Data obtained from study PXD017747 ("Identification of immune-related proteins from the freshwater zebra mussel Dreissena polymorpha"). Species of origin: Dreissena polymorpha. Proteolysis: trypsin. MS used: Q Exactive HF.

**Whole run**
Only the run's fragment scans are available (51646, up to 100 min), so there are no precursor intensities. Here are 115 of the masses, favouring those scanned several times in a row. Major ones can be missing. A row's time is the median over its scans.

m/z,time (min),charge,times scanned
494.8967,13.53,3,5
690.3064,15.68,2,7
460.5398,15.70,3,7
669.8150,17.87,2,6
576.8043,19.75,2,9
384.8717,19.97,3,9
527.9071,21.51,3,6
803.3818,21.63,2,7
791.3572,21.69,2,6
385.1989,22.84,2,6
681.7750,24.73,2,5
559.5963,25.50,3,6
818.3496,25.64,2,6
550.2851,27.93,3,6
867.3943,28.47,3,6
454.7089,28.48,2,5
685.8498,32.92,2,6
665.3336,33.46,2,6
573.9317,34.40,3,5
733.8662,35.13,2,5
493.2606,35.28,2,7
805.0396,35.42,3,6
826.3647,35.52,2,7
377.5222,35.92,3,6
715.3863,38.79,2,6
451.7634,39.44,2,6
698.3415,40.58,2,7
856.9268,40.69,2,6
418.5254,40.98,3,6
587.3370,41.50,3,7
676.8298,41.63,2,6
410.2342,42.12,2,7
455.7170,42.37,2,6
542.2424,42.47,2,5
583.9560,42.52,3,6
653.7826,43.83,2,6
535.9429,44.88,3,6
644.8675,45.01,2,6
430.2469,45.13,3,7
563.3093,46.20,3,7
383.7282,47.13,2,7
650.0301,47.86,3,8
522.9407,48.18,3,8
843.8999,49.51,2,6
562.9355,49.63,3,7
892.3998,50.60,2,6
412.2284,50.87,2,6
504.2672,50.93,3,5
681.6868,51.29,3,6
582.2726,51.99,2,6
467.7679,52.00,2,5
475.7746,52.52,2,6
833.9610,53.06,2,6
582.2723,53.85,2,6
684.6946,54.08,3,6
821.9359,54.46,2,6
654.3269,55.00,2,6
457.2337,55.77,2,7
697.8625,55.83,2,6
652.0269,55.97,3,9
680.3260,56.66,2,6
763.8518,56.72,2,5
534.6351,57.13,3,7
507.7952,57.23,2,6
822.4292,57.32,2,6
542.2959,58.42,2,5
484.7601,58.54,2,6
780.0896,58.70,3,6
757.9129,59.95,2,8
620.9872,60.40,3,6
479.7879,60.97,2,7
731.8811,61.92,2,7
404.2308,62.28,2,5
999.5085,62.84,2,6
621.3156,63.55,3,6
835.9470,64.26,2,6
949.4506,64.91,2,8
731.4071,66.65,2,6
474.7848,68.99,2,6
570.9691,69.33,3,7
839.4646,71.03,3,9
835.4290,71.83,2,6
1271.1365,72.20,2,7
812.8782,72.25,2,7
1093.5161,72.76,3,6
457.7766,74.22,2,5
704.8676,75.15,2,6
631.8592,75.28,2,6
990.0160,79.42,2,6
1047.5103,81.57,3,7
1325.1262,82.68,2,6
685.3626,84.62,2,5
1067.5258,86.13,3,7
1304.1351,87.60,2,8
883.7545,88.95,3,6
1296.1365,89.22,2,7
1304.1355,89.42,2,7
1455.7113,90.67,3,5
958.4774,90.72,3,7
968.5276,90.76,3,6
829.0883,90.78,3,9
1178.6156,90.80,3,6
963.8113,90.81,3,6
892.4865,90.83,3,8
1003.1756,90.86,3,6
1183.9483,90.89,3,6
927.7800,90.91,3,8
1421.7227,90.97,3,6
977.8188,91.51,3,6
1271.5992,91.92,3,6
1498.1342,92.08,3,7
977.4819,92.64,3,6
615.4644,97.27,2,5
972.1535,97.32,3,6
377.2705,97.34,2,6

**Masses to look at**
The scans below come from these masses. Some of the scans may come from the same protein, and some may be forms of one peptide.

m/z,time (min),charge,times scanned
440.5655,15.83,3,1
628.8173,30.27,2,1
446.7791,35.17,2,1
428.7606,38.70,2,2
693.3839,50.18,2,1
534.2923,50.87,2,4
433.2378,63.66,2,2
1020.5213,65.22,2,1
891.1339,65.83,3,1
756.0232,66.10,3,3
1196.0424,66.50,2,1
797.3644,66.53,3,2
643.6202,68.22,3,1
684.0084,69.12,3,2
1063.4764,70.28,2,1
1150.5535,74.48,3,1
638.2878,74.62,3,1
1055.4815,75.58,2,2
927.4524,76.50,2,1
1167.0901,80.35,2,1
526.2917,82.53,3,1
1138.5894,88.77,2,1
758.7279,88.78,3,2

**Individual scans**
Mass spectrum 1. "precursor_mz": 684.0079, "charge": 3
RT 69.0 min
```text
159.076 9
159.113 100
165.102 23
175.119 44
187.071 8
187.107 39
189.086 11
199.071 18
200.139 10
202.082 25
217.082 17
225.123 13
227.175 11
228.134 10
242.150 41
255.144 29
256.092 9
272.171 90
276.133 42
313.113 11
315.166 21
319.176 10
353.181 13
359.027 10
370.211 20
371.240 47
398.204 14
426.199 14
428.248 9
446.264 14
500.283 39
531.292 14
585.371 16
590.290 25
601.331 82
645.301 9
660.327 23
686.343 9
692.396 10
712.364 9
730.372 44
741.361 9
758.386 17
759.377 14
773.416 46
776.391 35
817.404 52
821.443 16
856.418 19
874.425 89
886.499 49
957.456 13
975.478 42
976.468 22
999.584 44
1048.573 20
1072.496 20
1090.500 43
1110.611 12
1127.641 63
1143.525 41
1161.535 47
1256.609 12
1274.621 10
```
Putative peptide: SVFQSNLLADTGSETEVPR, 99%
Annotation: 159.076 (int(TG)), 159.113 (a2), 175.119 (y1), 187.071 (int(AD)), 187.107 (b2), 189.086 (int(DT-CO)), 199.071 (int(DT-H2O)), 200.139 (int(NL-CO)), 202.082 (int(SN)), 217.082 (int(DT)), 227.175 (int(LL)), 228.134 (int(NL)), 255.144 (y2-NH3), 272.171 (y2), 276.133 (int(FQ)), 315.166 (int(SNL)), 371.240 (y3), 428.248 (int(SNLL)), 500.283 (y4), 601.331 (y5), 645.301 (b6-H2O), 712.364 (y6-H2O), 730.372 (y6), 758.386 (b7-H2O), 776.391 (b7), 817.404 (y7), 856.418 (y8-H2O), 874.425 (y8), 957.456 (y9-H2O), 975.478 (y9), 1072.496 (y10-H2O), 1090.500 (y10), 1143.525 (y11-H2O), 1161.535 (y11), 1256.609 (y12-H2O), 1274.621 (y12)

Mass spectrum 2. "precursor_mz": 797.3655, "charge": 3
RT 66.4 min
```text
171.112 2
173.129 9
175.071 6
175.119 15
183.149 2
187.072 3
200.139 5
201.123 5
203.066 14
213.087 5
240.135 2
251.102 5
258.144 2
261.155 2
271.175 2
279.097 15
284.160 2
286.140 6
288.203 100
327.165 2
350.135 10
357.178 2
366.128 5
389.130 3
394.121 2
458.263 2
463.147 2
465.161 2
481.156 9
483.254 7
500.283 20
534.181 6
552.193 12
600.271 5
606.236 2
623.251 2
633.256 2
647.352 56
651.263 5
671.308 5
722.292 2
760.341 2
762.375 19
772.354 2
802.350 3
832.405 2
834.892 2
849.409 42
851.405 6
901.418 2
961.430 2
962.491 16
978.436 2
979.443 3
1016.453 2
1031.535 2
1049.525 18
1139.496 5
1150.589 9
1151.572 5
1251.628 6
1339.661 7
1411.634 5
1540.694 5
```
Putative peptide: SDYDAVAKEC[+57.0215]TTSLSDFPDIR, 99%
Annotation: 171.112 (int(AV)), 173.129 (int(SL-CO)), 175.071 (a2), 175.119 (y1), 187.072 (int(DA)), 200.139 (int(AK)), 201.123 (int(SL)), 203.066 (b2), 213.087 (int(PD)), 240.135 (int(KE-H2O)), 251.102 (int(DY-CO)), 258.144 (int(KE)), 271.175 (y2-NH3), 279.097 (int(DY)), 286.140 (int(DAV)), 288.203 (y2), 350.135 (int(YDA)), 357.178 (int(DAVA)), 366.128 (b3), 463.147 (b4-H2O), 465.161 (int(DYDA)), 481.156 (b4), 483.254 (y4-NH3), 500.283 (y4), 534.181 (b5-H2O), 552.193 (b5), 633.256 (b6-H2O), 647.352 (y5), 651.263 (b6), 722.292 (b7), 762.375 (y6), 834.892 (y14++), 849.409 (y7), 961.430 (b9-H2O), 962.491 (y8), 979.443 (b9), 1049.525 (y9), 1150.589 (y10), 1251.628 (y11), 1411.634 (y12), 1540.694 (y13)

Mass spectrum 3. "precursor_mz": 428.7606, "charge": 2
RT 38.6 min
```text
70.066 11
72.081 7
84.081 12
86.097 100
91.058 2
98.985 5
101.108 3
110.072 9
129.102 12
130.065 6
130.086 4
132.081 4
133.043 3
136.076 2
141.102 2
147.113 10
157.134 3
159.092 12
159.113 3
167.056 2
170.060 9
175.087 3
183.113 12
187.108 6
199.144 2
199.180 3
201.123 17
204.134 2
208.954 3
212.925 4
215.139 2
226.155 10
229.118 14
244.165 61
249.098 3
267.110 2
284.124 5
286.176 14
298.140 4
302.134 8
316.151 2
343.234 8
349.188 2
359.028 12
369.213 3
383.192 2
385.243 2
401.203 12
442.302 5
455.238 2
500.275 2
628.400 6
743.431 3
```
Putative peptide: LDSVVVPK, 99%
Annotation: 70.066 (imm. P), 72.081 (imm. V), 84.081 (imm. K-NH3), 86.097 (imm. L/I), 101.108 (imm. K), 129.102 (y1-H2O), 130.086 (y1-NH3), 147.113 (y1), 159.113 (int(SV-CO)), 187.108 (int(SV)), 199.144 (int(VV)), 201.123 (a2), 226.155 (y2-H2O), 229.118 (b2), 244.165 (y2), 284.124 (int(DSV-H2O)), 286.176 (int(SVV)), 298.140 (b3-H2O), 302.134 (int(DSV)), 316.151 (b3), 343.234 (y3), 385.243 (int(SVVV)), 401.203 (int(DSVV)), 442.302 (y4), 628.400 (y6), 743.431 (y7)

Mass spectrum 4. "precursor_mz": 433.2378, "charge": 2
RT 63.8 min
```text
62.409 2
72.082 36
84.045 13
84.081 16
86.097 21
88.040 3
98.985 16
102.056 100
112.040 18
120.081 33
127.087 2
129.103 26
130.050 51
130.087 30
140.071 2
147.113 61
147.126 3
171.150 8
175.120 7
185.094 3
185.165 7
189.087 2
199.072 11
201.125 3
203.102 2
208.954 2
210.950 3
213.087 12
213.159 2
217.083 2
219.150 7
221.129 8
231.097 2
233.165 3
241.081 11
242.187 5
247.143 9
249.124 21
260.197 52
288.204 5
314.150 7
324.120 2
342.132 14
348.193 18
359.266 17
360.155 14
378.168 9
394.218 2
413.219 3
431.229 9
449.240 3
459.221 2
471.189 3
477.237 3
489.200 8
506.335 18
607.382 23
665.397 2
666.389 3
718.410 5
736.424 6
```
Putative peptide: [+42.0106]-SETFVIK, 99%
Annotation: 72.082 (imm. V), 84.045 (imm. E-H2O), 84.081 (imm. K-NH3), 86.097 (imm. L/I), 102.056 (a1), 120.081 (imm. F), 129.103 (y1-H2O), 130.050 (b1), 130.087 (y1-NH3), 147.113 (y1), 185.165 (int(VI-CO)), 213.159 (int(VI)), 219.150 (int(FV-CO)), 221.129 (int(TF-CO)), 231.097 (a2), 241.081 (b2-H2O), 242.187 (y2-H2O), 247.143 (int(FV)), 249.124 (int(TF)), 260.197 (y2), 342.132 (b3-H2O), 348.193 (int(TFV)), 359.266 (y3), 360.155 (int(ETF-H2O)), 378.168 (int(ETF)), 477.237 (int(ETFV)), 489.200 (b4-H2O), 506.335 (y4), 607.382 (y5), 718.410 (y6-H2O), 736.424 (y6)

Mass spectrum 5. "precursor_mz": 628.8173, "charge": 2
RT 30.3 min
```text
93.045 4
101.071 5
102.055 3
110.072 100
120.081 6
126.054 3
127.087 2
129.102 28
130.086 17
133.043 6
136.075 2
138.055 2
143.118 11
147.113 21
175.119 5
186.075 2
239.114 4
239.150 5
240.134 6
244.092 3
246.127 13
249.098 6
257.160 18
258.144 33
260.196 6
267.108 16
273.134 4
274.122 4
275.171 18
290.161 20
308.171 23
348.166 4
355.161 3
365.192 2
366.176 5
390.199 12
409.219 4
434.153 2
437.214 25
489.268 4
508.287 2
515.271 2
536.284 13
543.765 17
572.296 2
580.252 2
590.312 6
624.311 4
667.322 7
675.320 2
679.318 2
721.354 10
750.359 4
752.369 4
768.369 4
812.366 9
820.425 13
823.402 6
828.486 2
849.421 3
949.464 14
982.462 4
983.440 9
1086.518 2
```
Putative peptide: GIHEVMTVDQK, 99%
Annotation: 101.071 (imm. Q), 102.055 (imm. E), 110.072 (imm. H), 129.102 (y1-H2O), 130.086 (y1-NH3), 143.118 (a2), 147.113 (y1), 239.114 (int(HE-CO)), 244.092 (int(DQ)), 249.098 (int(HE-H2O)), 257.160 (y2-H2O), 258.144 (y2-NH3), 267.108 (int(HE)), 275.171 (y2), 290.161 (b3-H2O), 308.171 (b3), 348.166 (int(HEV-H2O)), 366.176 (int(HEV)), 390.199 (y3), 409.219 (a4), 437.214 (b4), 489.268 (y4), 508.287 (a5), 536.284 (b5), 543.765 (y9++), 572.296 (y5-H2O), 590.312 (y5), 667.322 (b6), 721.354 (y6), 750.359 (b7-H2O), 768.369 (b7), 820.425 (y7), 849.421 (b8-H2O), 949.464 (y8), 982.462 (b9), 1086.518 (y9)

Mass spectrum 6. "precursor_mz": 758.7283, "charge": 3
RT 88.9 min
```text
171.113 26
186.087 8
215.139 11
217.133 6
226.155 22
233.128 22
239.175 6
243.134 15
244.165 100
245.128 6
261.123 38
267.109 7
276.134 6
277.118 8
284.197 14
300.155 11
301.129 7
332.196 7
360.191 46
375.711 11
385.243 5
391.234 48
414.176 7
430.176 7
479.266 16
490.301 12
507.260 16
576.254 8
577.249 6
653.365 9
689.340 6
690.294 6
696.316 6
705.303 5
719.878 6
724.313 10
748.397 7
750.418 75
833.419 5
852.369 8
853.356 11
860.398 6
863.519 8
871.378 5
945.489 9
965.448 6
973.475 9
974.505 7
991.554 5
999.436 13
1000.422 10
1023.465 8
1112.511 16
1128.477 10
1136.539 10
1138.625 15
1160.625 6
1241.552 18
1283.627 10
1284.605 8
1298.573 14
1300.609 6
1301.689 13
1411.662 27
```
Putative peptide: LGLEFFEHYFQIPYVFPK, 99%
Annotation: 171.113 (b2), 215.139 (int(LE-CO)), 217.133 (int(FP-CO)), 226.155 (y2-H2O), 233.128 (int(PY-CO)), 243.134 (int(LE)), 244.165 (y2), 245.128 (int(FP)), 261.123 (int(PY)), 267.109 (int(EH)), 276.134 (int(FQ)), 277.118 (int(EF)), 284.197 (b3), 300.155 (int(GLE)), 301.129 (int(HY)), 360.191 (int(PYV)), 375.711 (y6++), 391.234 (y3), 414.176 (int(FEH)), 490.301 (y4), 507.260 (int(PYVF)), 576.254 (int(HYFQ)), 653.365 (y5), 719.878 (y11++), 750.418 (y6), 973.475 (b8), 991.554 (y8), 1136.539 (b9), 1138.625 (y9), 1301.689 (y10), 1411.662 (b11)

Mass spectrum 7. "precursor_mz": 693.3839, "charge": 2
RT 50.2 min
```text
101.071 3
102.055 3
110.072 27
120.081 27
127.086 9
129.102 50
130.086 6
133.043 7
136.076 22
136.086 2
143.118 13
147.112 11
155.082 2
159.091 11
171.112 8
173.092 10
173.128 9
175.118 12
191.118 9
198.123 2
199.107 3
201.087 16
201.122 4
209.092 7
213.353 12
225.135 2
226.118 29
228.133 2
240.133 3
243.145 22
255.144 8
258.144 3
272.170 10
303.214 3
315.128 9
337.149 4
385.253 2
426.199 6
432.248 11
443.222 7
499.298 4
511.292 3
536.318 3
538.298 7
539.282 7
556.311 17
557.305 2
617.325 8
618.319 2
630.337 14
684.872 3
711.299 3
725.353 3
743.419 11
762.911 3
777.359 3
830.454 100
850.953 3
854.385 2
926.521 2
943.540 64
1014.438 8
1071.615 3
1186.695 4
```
Putative peptide: AENKISIMNLPR, 99%
Annotation: 102.055 (imm. E), 173.092 (a2), 173.128 (int(IS-CO)), 175.118 (y1), 201.087 (b2), 201.122 (int(IS)), 228.133 (int(NL)), 243.145 (int(NK)), 255.144 (y2-NH3), 272.170 (y2), 315.128 (b3), 385.253 (y3), 426.199 (b4-NH3), 443.222 (b4), 499.298 (y4), 536.318 (y9++), 538.298 (b5-H2O), 539.282 (b5-NH3), 556.311 (b5), 630.337 (y5), 684.872 (prec-NH3++), 743.419 (y6), 830.454 (y7), 926.521 (y8-NH3), 943.540 (y8), 1071.615 (y9)

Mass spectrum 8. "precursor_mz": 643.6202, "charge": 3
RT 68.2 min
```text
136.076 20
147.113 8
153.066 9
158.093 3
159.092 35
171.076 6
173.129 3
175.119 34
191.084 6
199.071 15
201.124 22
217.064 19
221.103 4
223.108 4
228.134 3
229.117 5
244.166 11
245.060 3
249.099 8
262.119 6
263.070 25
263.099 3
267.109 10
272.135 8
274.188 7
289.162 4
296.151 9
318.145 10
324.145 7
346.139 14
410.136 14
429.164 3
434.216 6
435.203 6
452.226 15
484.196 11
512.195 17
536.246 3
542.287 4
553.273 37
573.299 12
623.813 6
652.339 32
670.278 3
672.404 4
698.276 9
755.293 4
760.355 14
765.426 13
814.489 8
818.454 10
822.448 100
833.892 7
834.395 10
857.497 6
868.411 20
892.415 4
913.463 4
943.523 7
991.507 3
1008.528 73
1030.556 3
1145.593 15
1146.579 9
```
Putative peptide: M[+15.9949]DFGGMEHWGLVTYNR, 99%
Annotation: 136.076 (imm. Y), 158.093 (y1-NH3), 159.092 (imm. W), 173.129 (int(VT-CO)), 175.119 (y1), 199.071 (b2-CH4SO), 201.124 (int(VT)), 245.060 (b2-H2O), 249.099 (int(EH-H2O)), 262.119 (int(FGG)), 263.070 (b2), 267.109 (int(EH)), 272.135 (y2-NH3), 289.162 (y2), 296.151 (int(HW-CO)), 324.145 (int(HW)), 346.139 (b3-CH4SO), 410.136 (b3), 434.216 (y3-H2O), 435.203 (y3-NH3), 452.226 (y3), 536.246 (y4-NH3), 553.273 (y4), 573.299 (y9++), 652.339 (y5), 760.355 (y13++), 765.426 (y6), 822.448 (y7), 833.892 (y14++), 834.395 (y14++ M+1), 991.507 (y8-NH3), 1008.528 (y8), 1145.593 (y9)

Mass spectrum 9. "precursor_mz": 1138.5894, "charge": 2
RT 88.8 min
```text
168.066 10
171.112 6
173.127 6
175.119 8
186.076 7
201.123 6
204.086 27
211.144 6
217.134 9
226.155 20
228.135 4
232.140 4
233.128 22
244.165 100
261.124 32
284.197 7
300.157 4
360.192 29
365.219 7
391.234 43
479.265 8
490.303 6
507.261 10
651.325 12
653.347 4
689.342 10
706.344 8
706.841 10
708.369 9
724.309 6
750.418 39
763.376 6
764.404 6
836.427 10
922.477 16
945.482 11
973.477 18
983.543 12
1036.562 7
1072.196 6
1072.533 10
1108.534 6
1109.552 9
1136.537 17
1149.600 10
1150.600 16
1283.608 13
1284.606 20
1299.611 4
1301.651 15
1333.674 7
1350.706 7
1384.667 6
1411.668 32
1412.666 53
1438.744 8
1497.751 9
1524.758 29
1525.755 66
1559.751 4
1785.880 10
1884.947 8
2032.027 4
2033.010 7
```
Putative peptide: LGLEFFEHYFQIPYVFPK selected as M+2, 99%
Annotation: 171.112 (b2), 226.155 (y2-H2O), 244.165 (y2), 284.197 (b3), 300.157 (int(GLE)), 360.192 (int(PYV)), 391.234 (y3), 490.303 (y4), 507.261 (int(PYVF)), 706.344 (b11++), 706.841 (b11++ M+1), 750.418 (y6), 945.482 (a8), 973.477 (b8), 1072.533 (y17-NH3++), 1136.537 (b9), 1283.608 (b10), 1284.606 (b10 M+1), 1411.668 (b11), 1412.666 (b11 M+1), 1438.744 (y11), 1524.758 (b12), 1525.755 (b12 M+1)

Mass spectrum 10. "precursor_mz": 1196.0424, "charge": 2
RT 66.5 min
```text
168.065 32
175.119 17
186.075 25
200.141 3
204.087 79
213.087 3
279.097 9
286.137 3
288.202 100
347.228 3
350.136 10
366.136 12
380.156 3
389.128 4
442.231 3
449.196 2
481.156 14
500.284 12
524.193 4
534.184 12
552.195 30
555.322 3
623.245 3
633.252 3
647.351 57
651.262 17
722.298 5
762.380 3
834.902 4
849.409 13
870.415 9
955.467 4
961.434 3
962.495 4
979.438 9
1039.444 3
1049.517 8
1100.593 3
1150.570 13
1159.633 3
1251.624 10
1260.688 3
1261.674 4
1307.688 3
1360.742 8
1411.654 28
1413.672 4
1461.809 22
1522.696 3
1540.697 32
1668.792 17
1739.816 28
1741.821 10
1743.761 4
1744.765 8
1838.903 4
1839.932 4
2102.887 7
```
Putative peptide: SDYDAVAKEC[+57.0215]TTSLSDFPDIR selected as M+1, 99%
Annotation: 175.119 (y1), 200.141 (int(AK)), 213.087 (int(PD)), 279.097 (int(DY)), 286.137 (int(DAV)), 288.202 (y2), 350.136 (int(YDA)), 481.156 (b4), 500.284 (y4), 534.184 (b5-H2O), 552.195 (b5), 633.252 (b6-H2O), 647.351 (y5), 651.262 (b6), 722.298 (b7), 762.380 (y6), 834.902 (y14++), 849.409 (y7), 870.415 (y15++), 955.467 (y17++), 961.434 (b9-H2O), 962.495 (y8), 979.438 (b9), 1049.517 (y9), 1150.570 (y10), 1251.624 (y11), 1411.654 (y12), 1522.696 (y13-H2O), 1540.697 (y13), 1668.792 (y14), 1739.816 (y15), 1838.903 (y16), 2102.887 (b19)

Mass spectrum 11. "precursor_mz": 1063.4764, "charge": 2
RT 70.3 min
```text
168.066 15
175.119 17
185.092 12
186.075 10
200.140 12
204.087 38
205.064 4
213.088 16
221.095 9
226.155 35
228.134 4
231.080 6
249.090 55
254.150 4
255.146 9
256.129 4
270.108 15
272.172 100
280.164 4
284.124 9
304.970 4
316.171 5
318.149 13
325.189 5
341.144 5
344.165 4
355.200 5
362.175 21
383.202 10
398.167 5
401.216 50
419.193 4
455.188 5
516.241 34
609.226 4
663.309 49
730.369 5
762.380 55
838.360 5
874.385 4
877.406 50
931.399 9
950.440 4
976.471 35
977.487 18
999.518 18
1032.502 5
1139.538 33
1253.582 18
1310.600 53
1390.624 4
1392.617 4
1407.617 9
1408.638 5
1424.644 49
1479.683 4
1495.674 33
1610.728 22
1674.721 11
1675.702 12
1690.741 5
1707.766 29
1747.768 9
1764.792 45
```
Putative peptide: M[+15.9949]TLGPDANGNYVDVFDEPR, 99%
Annotation: 175.119 (y1), 185.092 (b2-CH4SO), 213.088 (int(PD)), 221.095 (a2), 231.080 (b2-H2O), 249.090 (b2), 255.146 (y2-NH3), 270.108 (int(GPD)), 272.172 (y2), 284.124 (int(PDA)), 341.144 (int(GPDA)), 344.165 (b3-H2O), 355.200 (b4-CH4SO), 362.175 (b3), 383.202 (y3-H2O), 398.167 (int(PDAN)), 401.216 (y3), 419.193 (b4), 455.188 (int(PDANG)), 663.309 (y5), 762.380 (y6), 874.385 (y16-NH3++), 877.406 (y7), 976.471 (y8), 1139.538 (y9), 1253.582 (y10), 1310.600 (y11), 1407.617 (y12-NH3), 1424.644 (y12), 1495.674 (y13), 1610.728 (b15), 1690.741 (y15-NH3), 1707.766 (y15), 1747.768 (y16-NH3), 1764.792 (y16)

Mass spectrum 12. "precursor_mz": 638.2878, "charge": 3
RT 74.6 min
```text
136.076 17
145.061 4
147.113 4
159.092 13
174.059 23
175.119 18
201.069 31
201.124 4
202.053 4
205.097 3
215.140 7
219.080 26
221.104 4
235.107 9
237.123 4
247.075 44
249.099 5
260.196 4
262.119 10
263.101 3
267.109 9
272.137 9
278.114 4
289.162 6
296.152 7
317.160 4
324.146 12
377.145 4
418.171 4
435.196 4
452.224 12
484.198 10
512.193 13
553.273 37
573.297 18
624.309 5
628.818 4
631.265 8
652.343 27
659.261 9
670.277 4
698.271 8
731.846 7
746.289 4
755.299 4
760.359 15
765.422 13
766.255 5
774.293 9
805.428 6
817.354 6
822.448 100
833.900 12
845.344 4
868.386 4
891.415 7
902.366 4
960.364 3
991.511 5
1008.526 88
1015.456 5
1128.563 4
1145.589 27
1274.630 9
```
Relative to scan 8, this peptide measures about 16.00 Da lighter. Recurring here: scan 8's y5, y6, y7, y8, y9, y9++, y13++ and y14++. Shifted by that mass: that scan's b2 to 247.075.
Putative peptide: MDFGGMEHWGLVTYNR, 99%
Annotation: 136.076 (imm. Y), 159.092 (imm. W), 175.119 (y1), 201.124 (int(VT)), 205.097 (int(FG)), 219.080 (a2), 235.107 (int(DF-CO)), 247.075 (b2), 249.099 (int(EH-H2O)), 262.119 (int(FGG)), 263.101 (int(DF)), 267.109 (int(EH)), 272.137 (y2-NH3), 278.114 (int(YN)), 289.162 (y2), 296.152 (int(HW-CO)), 324.146 (int(HW)), 377.145 (int(DFGG)), 435.196 (y3-NH3), 452.224 (y3), 553.273 (y4), 573.297 (y9++), 628.818 (y10-H2O++), 631.265 (b11++), 652.343 (y5), 731.846 (y12++), 760.359 (y13++), 765.422 (y6), 805.428 (y7-NH3), 822.448 (y7), 833.900 (y14++), 891.415 (y15++), 1008.526 (y8), 1128.563 (y9-NH3), 1145.589 (y9), 1274.630 (y10)

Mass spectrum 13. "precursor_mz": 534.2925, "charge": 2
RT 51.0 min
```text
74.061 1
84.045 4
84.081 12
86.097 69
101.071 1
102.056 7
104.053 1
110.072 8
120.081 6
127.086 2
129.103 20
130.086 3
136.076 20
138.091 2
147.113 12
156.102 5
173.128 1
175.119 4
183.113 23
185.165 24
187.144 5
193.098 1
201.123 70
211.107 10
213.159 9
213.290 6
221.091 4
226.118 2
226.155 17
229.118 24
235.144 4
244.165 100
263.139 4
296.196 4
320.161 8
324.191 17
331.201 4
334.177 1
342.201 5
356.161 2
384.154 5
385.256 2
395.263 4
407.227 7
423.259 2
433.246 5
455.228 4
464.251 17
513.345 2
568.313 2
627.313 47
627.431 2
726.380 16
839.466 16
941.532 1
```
Putative peptide: EVLVYGYPK, 99%
Annotation: 84.045 (imm. E-H2O), 84.081 (imm. K-NH3), 86.097 (imm. L/I), 102.056 (a1), 129.103 (y1-H2O), 130.086 (y1-NH3), 136.076 (imm. Y), 147.113 (y1), 185.165 (int(VL-CO)), 193.098 (int(YG-CO)), 201.123 (a2), 211.107 (b2-H2O), 213.159 (int(VL)), 221.091 (int(YG)), 226.155 (y2-H2O), 229.118 (b2), 235.144 (int(VY-CO)), 244.165 (y2), 263.139 (int(VY)), 320.161 (int(VYG)), 324.191 (b3-H2O), 342.201 (b3), 384.154 (int(YGY)), 407.227 (y3), 423.259 (b4-H2O), 433.246 (int(LVYG)), 464.251 (y4), 627.313 (y5), 726.380 (y6), 839.466 (y7)

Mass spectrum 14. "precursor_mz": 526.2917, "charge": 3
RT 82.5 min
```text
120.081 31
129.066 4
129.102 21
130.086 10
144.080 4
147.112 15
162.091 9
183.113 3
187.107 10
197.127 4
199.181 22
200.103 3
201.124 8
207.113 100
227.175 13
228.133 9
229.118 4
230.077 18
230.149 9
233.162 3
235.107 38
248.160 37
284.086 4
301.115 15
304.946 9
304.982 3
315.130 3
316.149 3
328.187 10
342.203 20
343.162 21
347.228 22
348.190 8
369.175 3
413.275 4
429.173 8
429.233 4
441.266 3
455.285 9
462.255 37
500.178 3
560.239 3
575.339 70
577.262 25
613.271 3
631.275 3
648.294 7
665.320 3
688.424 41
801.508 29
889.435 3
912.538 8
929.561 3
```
Putative peptide: SFINDAQLILDVTK, 99%
Annotation: 120.081 (imm. F), 129.102 (y1-H2O), 130.086 (y1-NH3), 147.112 (y1), 183.113 (int(VT-H2O)), 199.181 (int(LI-CO)), 200.103 (int(AQ)), 201.124 (int(VT)), 207.113 (a2), 227.175 (int(LI)), 228.133 (int(IN)), 229.118 (int(LD)), 230.077 (int(ND)), 230.149 (y2-H2O), 235.107 (b2), 248.160 (y2), 301.115 (int(NDA)), 315.130 (int(DAQ)), 316.149 (int(DVT)), 328.187 (int(LDV)), 342.203 (int(ILD)), 343.162 (int(IND)), 347.228 (y3), 348.190 (b3), 429.173 (int(NDAQ)), 429.233 (int(LDVT)), 455.285 (int(LILD)), 462.255 (y4), 560.239 (b5-NH3), 575.339 (y5), 577.262 (b5), 631.275 (b6-NH3), 648.294 (b6), 688.424 (y6), 801.508 (y7), 889.435 (b8), 912.538 (y8-NH3), 929.561 (y8)

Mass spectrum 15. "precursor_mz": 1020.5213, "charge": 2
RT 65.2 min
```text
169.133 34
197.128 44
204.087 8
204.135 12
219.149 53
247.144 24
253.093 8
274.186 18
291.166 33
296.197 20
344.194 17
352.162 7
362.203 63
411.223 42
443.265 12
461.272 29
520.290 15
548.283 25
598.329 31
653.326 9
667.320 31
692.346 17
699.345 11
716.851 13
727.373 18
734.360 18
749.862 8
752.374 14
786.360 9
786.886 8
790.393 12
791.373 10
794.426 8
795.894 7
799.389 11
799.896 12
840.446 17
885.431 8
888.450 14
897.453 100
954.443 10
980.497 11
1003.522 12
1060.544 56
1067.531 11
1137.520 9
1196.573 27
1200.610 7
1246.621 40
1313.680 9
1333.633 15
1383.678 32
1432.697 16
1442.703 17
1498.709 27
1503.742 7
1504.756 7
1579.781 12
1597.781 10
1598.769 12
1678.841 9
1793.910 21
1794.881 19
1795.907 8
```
Putative peptide: FVPVVDHWGYIEHVASGK, 99%
Annotation: 169.133 (int(VP-CO)), 197.128 (int(VP)), 204.135 (y2), 219.149 (a2), 247.144 (b2), 253.093 (int(DH)), 291.166 (y3), 296.197 (int(VPV)), 344.194 (b3), 352.162 (int(VDH)), 362.203 (y4), 411.223 (int(PVVD)), 443.265 (b4), 461.272 (y5), 548.283 (int(PVVDH)), 598.329 (y6), 692.346 (y12++), 727.373 (y7), 734.360 (int(PVVDHW)), 749.862 (y13++), 790.393 (b13++), 794.426 (b7), 799.389 (y14++), 799.896 (y14++ M+1), 840.446 (y8), 888.450 (y16-H2O++), 897.453 (y16++), 980.497 (b8), 1003.522 (y9), 1060.544 (y10), 1246.621 (y11), 1313.680 (b11), 1383.678 (y12), 1442.703 (b12), 1498.709 (y13), 1579.781 (b13), 1597.781 (y14), 1678.841 (b14), 1793.910 (y16)

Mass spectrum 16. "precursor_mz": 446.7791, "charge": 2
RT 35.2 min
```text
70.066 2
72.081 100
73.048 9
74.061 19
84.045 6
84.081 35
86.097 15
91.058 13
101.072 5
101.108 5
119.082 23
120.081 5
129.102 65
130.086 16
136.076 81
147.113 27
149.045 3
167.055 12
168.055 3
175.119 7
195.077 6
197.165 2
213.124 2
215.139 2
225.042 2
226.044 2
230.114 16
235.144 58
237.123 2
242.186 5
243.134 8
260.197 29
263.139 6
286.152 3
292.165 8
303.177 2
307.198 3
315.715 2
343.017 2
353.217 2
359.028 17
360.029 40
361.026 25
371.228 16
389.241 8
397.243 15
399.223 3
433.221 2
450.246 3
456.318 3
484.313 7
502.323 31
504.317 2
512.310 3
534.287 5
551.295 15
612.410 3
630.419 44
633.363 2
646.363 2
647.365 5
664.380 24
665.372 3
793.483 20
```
Putative peptide: VYKLELK, 99%
Annotation: 72.081 (imm. V), 84.045 (imm. E-H2O), 84.081 (imm. K-NH3), 86.097 (imm. L/I), 101.108 (imm. K), 129.102 (y1-H2O), 130.086 (y1-NH3), 136.076 (imm. Y), 147.113 (y1), 215.139 (int(LE-CO)), 235.144 (a2), 242.186 (y2-H2O), 243.134 (int(LE)), 260.197 (y2), 263.139 (b2), 292.165 (int(YK)), 307.198 (y5-NH3++), 315.715 (y5++), 371.228 (y3-H2O), 389.241 (y3), 397.243 (y6++), 484.313 (y4-H2O), 502.323 (y4), 504.317 (b4), 612.410 (y5-H2O), 630.419 (y5), 633.363 (b5), 793.483 (y6)

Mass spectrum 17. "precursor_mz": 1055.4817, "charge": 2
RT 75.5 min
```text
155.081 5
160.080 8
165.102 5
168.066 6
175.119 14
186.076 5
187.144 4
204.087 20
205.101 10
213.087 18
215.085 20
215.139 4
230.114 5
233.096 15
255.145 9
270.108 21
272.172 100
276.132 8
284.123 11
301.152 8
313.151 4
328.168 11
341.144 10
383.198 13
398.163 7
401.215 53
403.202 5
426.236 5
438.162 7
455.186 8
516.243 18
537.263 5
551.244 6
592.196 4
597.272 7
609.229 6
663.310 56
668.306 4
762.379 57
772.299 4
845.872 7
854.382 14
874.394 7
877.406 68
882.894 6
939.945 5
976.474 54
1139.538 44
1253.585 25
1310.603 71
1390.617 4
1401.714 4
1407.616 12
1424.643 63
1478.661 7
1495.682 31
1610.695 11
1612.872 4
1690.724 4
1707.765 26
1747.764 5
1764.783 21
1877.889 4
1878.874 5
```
Compared with scan 11, the neutral mass is about 15.99 Da lighter. Shared peaks include that scan's y8, y9, y10, y11, y12, y13, y15 and y16. Shifted by that mass: that scan's b2 to 233.096, b4 to 403.202.
Putative peptide: MTLGPDANGNYVDVFDEPR, 99%
Annotation: 155.081 (int(GP)), 175.119 (y1), 187.144 (int(TL-CO)), 205.101 (a2), 213.087 (int(PD)), 215.085 (b2-H2O), 215.139 (int(TL)), 233.096 (b2), 255.145 (y2-NH3), 270.108 (int(GPD)), 272.172 (y2), 284.123 (int(PDA)), 328.168 (b3-H2O), 341.144 (int(GPDA)), 401.215 (y3), 403.202 (b4), 455.186 (int(PDANG)), 516.243 (y4), 597.272 (b6-H2O), 663.310 (y5), 668.306 (b7-H2O), 762.379 (y6), 845.872 (y15-NH3++), 854.382 (y15++), 877.406 (y7), 882.894 (y16++), 976.474 (y8), 1139.538 (y9), 1253.585 (y10), 1310.603 (y11), 1407.616 (y12-NH3), 1424.643 (y12), 1478.661 (y13-NH3), 1495.682 (y13), 1610.695 (y14), 1690.724 (y15-NH3), 1707.765 (y15), 1747.764 (y16-NH3), 1764.783 (y16)

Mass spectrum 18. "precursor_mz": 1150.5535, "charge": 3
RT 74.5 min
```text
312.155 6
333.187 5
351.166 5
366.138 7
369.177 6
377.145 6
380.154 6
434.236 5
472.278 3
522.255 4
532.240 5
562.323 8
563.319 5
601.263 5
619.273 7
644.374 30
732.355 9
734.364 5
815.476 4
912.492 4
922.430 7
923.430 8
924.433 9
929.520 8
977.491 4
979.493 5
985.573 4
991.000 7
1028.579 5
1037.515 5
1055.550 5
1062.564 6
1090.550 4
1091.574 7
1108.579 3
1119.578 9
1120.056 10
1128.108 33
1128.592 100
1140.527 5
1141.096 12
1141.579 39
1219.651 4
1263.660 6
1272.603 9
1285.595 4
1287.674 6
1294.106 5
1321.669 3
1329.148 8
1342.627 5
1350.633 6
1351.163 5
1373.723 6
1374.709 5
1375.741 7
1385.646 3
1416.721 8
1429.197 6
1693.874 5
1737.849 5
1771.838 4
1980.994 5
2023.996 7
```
Putative peptide: EISGYSIISC[+57.0215]SQTPHEMIEMQVNK[+43.0058]PLTTGR, 40%
Annotation: 312.155 (b3-H2O), 333.187 (y3), 369.177 (b4-H2O), 434.236 (y4), 532.240 (b5-H2O), 619.273 (b6-H2O), 644.374 (y6), 732.355 (b7-H2O), 815.476 (y7), 912.492 (y8-NH3), 929.520 (y8), 1028.579 (y9), 1285.595 (y22-NH3++), 1287.674 (y11), 1294.106 (y22++), 1350.633 (y23++), 1416.721 (y12), 2023.996 (y17)

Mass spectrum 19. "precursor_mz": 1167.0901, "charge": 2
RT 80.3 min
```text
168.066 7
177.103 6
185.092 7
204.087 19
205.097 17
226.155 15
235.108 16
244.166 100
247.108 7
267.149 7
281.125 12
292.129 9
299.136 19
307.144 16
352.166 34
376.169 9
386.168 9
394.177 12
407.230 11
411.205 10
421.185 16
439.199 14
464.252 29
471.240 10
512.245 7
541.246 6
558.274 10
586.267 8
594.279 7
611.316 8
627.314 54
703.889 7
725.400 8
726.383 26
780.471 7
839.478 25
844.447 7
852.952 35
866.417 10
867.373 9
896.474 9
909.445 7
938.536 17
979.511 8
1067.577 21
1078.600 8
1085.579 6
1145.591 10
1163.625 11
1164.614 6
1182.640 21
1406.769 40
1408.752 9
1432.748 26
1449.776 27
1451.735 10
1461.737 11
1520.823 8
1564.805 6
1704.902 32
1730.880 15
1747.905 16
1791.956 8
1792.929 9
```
Putative peptide: unknown

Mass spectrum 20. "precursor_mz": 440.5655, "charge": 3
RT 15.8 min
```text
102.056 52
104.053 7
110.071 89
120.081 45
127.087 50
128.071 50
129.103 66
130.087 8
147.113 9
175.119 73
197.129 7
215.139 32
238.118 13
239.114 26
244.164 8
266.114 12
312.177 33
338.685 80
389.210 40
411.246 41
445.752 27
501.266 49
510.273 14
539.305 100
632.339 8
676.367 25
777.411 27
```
Putative peptide: none found

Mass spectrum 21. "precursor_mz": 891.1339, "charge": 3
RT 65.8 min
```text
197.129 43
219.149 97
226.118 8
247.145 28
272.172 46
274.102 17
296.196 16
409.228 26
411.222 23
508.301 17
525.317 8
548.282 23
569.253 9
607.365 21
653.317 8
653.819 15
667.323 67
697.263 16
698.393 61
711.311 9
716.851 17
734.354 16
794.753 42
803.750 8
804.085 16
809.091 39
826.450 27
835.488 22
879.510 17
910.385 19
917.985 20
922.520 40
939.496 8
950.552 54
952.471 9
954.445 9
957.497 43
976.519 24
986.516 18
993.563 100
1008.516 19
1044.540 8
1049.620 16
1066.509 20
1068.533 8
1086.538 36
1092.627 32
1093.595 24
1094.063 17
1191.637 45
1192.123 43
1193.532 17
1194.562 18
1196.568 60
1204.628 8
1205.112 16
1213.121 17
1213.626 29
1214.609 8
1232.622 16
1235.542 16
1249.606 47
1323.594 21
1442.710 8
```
Compared with scan 15, this peptide measures about 631.35 Da heavier. Shared peaks include scan 15's b2 and b12. Moved by the same mass, divided by the ion's charge: scan 15's y2 to 835.488 (y7 here), y3 to 922.520 (y8 here), y4 to 993.563 (y9 here), y5 to 1092.627 (y10 here), y16++ to 1213.121 (y21++ here).
Putative peptide: FVPVVDHWGYIEHVASGK[+43.0058]VVHPR, 85%
Annotation: 219.149 (a2), 247.145 (b2), 272.172 (y2), 296.196 (int(VPV)), 409.228 (y3), 411.222 (int(PVVD)), 508.301 (y4), 548.282 (int(PVVDH)), 607.365 (y5), 809.091 (y21+++), 835.488 (y7), 922.520 (y8), 939.496 (y16++), 976.519 (y9-NH3), 993.563 (y9), 1092.627 (y10), 1192.123 (b21-NH3++), 1204.628 (y21-NH3++), 1213.121 (y21++), 1213.626 (y21++ M+1), 1442.710 (b12)

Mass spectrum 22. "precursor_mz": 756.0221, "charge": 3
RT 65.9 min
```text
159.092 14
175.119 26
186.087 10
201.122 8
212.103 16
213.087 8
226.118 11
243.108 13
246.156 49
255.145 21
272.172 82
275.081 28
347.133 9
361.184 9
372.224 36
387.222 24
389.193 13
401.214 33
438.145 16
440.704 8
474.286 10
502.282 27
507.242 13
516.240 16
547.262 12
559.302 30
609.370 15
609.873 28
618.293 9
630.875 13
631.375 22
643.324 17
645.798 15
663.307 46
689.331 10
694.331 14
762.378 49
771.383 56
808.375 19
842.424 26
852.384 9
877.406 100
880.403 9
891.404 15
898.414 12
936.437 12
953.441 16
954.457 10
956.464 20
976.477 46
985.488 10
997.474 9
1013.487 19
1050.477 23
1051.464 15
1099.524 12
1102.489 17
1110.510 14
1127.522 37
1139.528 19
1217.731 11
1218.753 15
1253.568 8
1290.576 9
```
Relative to scan 17, this peptide measures about 156.10 Da heavier. Shared peaks include that scan's y3, y4, y5, y6, y7, y8, y9 and y10. Shifted by that mass: that scan's b2 to 389.193 (b3 here), b4 to 559.302 (b5 here).
Putative peptide: RMTLGPDANGNYVDVFDEPR, 99%
Annotation: 175.119 (y1), 186.087 (int(AN)), 213.087 (int(PD)), 243.108 (int(ANG)), 255.145 (y2-NH3), 272.172 (y2), 389.193 (b3), 401.214 (y3), 474.286 (a4), 502.282 (b4), 507.242 (b10++), 516.240 (y4), 559.302 (b5), 618.293 (y10-H2O++), 645.798 (b12++), 663.307 (y5), 762.378 (y6), 771.383 (b7), 842.424 (b8), 877.406 (y7), 956.464 (b9), 976.477 (y8), 985.488 (a10), 1013.487 (b10), 1099.524 (a11), 1110.510 (b11-NH3), 1127.522 (b11), 1139.528 (y9), 1253.568 (y10), 1290.576 (b12)

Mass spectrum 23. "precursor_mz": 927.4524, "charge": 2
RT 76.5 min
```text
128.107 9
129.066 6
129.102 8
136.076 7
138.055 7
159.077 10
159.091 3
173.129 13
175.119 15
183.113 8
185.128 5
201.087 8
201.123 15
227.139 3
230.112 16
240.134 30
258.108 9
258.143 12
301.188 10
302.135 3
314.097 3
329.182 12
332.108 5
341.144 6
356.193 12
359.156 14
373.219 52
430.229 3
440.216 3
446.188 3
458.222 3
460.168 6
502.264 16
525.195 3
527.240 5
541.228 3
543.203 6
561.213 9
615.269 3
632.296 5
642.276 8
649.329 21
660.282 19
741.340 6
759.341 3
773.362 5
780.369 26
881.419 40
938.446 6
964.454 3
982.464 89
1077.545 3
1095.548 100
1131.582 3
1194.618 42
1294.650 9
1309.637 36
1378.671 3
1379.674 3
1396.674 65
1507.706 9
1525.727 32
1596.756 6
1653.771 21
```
Putative peptide: VTGAESDVLTTMFEPTR, 99%
Annotation: 129.066 (int(GA)), 159.077 (int(TG)), 173.129 (a2), 175.119 (y1), 183.113 (b2-H2O), 201.087 (int(AE)), 201.123 (b2), 230.112 (int(TGA)), 240.134 (b3-H2O), 258.108 (int(GAE)), 258.143 (b3), 301.188 (a4), 302.135 (int(SDV)), 314.097 (int(ESD-H2O)), 329.182 (b4), 332.108 (int(ESD)), 356.193 (y3-NH3), 359.156 (int(TGAE)), 373.219 (y3), 430.229 (a5), 440.216 (b5-H2O), 458.222 (b5), 502.264 (y4), 527.240 (b6-H2O), 632.296 (y5-NH3), 642.276 (b7-H2O), 649.329 (y5), 660.282 (b7), 741.340 (b8-H2O), 780.369 (y6), 881.419 (y7), 964.454 (y8-H2O), 982.464 (y8), 1077.545 (y9-H2O), 1095.548 (y9), 1194.618 (y10), 1309.637 (y11), 1378.671 (y12-H2O), 1379.674 (y12-H2O M+1), 1396.674 (y12), 1507.706 (y13-H2O), 1525.727 (y13), 1596.756 (y14), 1653.771 (y15)

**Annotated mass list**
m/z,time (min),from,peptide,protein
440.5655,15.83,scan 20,unknown,-
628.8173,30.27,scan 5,GIHEVMTVDQK,Aminopeptidase (A0A9D3Y1E4)
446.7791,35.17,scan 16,VYKLELK,Aminopeptidase (A0A9D3Y1E4)
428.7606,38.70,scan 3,LDSVVVPK,Aminopeptidase (A0A9D3Y1E4)
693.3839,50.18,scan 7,AENKISIMNLPR,Aminopeptidase (A0A9D3Y1E4)
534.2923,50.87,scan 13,EVLVYGYPK,Uncharacterized protein (A0A9D4QJZ5)
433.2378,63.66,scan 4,[+42.0106]-SETFVIK,a variant or close relative of Uncharacterized protein (A0A9D4QJZ5)
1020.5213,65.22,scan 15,FVPVVDHWGYIEHVASGK,Uncharacterized protein (A0A9D4QJZ5)
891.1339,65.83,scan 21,FVPVVDHWGYIEHVASGK[+43.0058]VVHPR,Uncharacterized protein (A0A9D4QJZ5)
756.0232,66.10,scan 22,RMTLGPDANGNYVDVFDEPR,Aminopeptidase (A0A9D3Y1E4)
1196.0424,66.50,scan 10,SDYDAVAKEC[+57.0215]TTSLSDFPDIR selected as M+1,Aminopeptidase (A0A9D3Y1E4)
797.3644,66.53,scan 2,SDYDAVAKEC[+57.0215]TTSLSDFPDIR,Aminopeptidase (A0A9D3Y1E4)
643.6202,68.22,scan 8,M[+15.9949]DFGGMEHWGLVTYNR,Aminopeptidase (A0A9D3Y1E4)
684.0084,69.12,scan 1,SVFQSNLLADTGSETEVPR,Uncharacterized protein (A0A9D4QJZ5)
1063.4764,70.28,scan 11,M[+15.9949]TLGPDANGNYVDVFDEPR,Aminopeptidase (A0A9D3Y1E4)
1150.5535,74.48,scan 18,EISGYSIISC[+57.0215]SQTPHEMIEMQVNK[+43.0058]PLTTGR (only a guess),"Aminopeptidase (A0A9D3Y1E4), if the peptide is right"
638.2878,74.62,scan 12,MDFGGMEHWGLVTYNR,Aminopeptidase (A0A9D3Y1E4)
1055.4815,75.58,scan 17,MTLGPDANGNYVDVFDEPR,Aminopeptidase (A0A9D3Y1E4)
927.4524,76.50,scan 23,VTGAESDVLTTMFEPTR,Aminopeptidase (A0A9D3Y1E4)
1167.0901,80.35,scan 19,unknown,-
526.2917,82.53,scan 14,SFINDAQLILDVTK,Aminopeptidase (A0A9D3Y1E4)
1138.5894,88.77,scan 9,LGLEFFEHYFQIPYVFPK selected as M+2,Aminopeptidase (A0A9D3Y1E4)
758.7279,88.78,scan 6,LGLEFFEHYFQIPYVFPK,Aminopeptidase (A0A9D3Y1E4)

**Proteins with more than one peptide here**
- Scans 1, 4, 13, 15 and 21: 5 peptides of Uncharacterized protein (DPMN_107573, A0A9D4QJZ5) or of its close relatives.
- Scans 2, 3, 5, 6, 7, 8, 9, 10, 11, 12, 14, 16, 17, 22 and 23: 11 peptides of Aminopeptidase (DPMN_193970, A0A9D3Y1E4). These scans cover residues 23-43, 214-220, 241-257, 281-312, 347-402 and 478-488 of its 987 residues. Scan 18 may belong here too.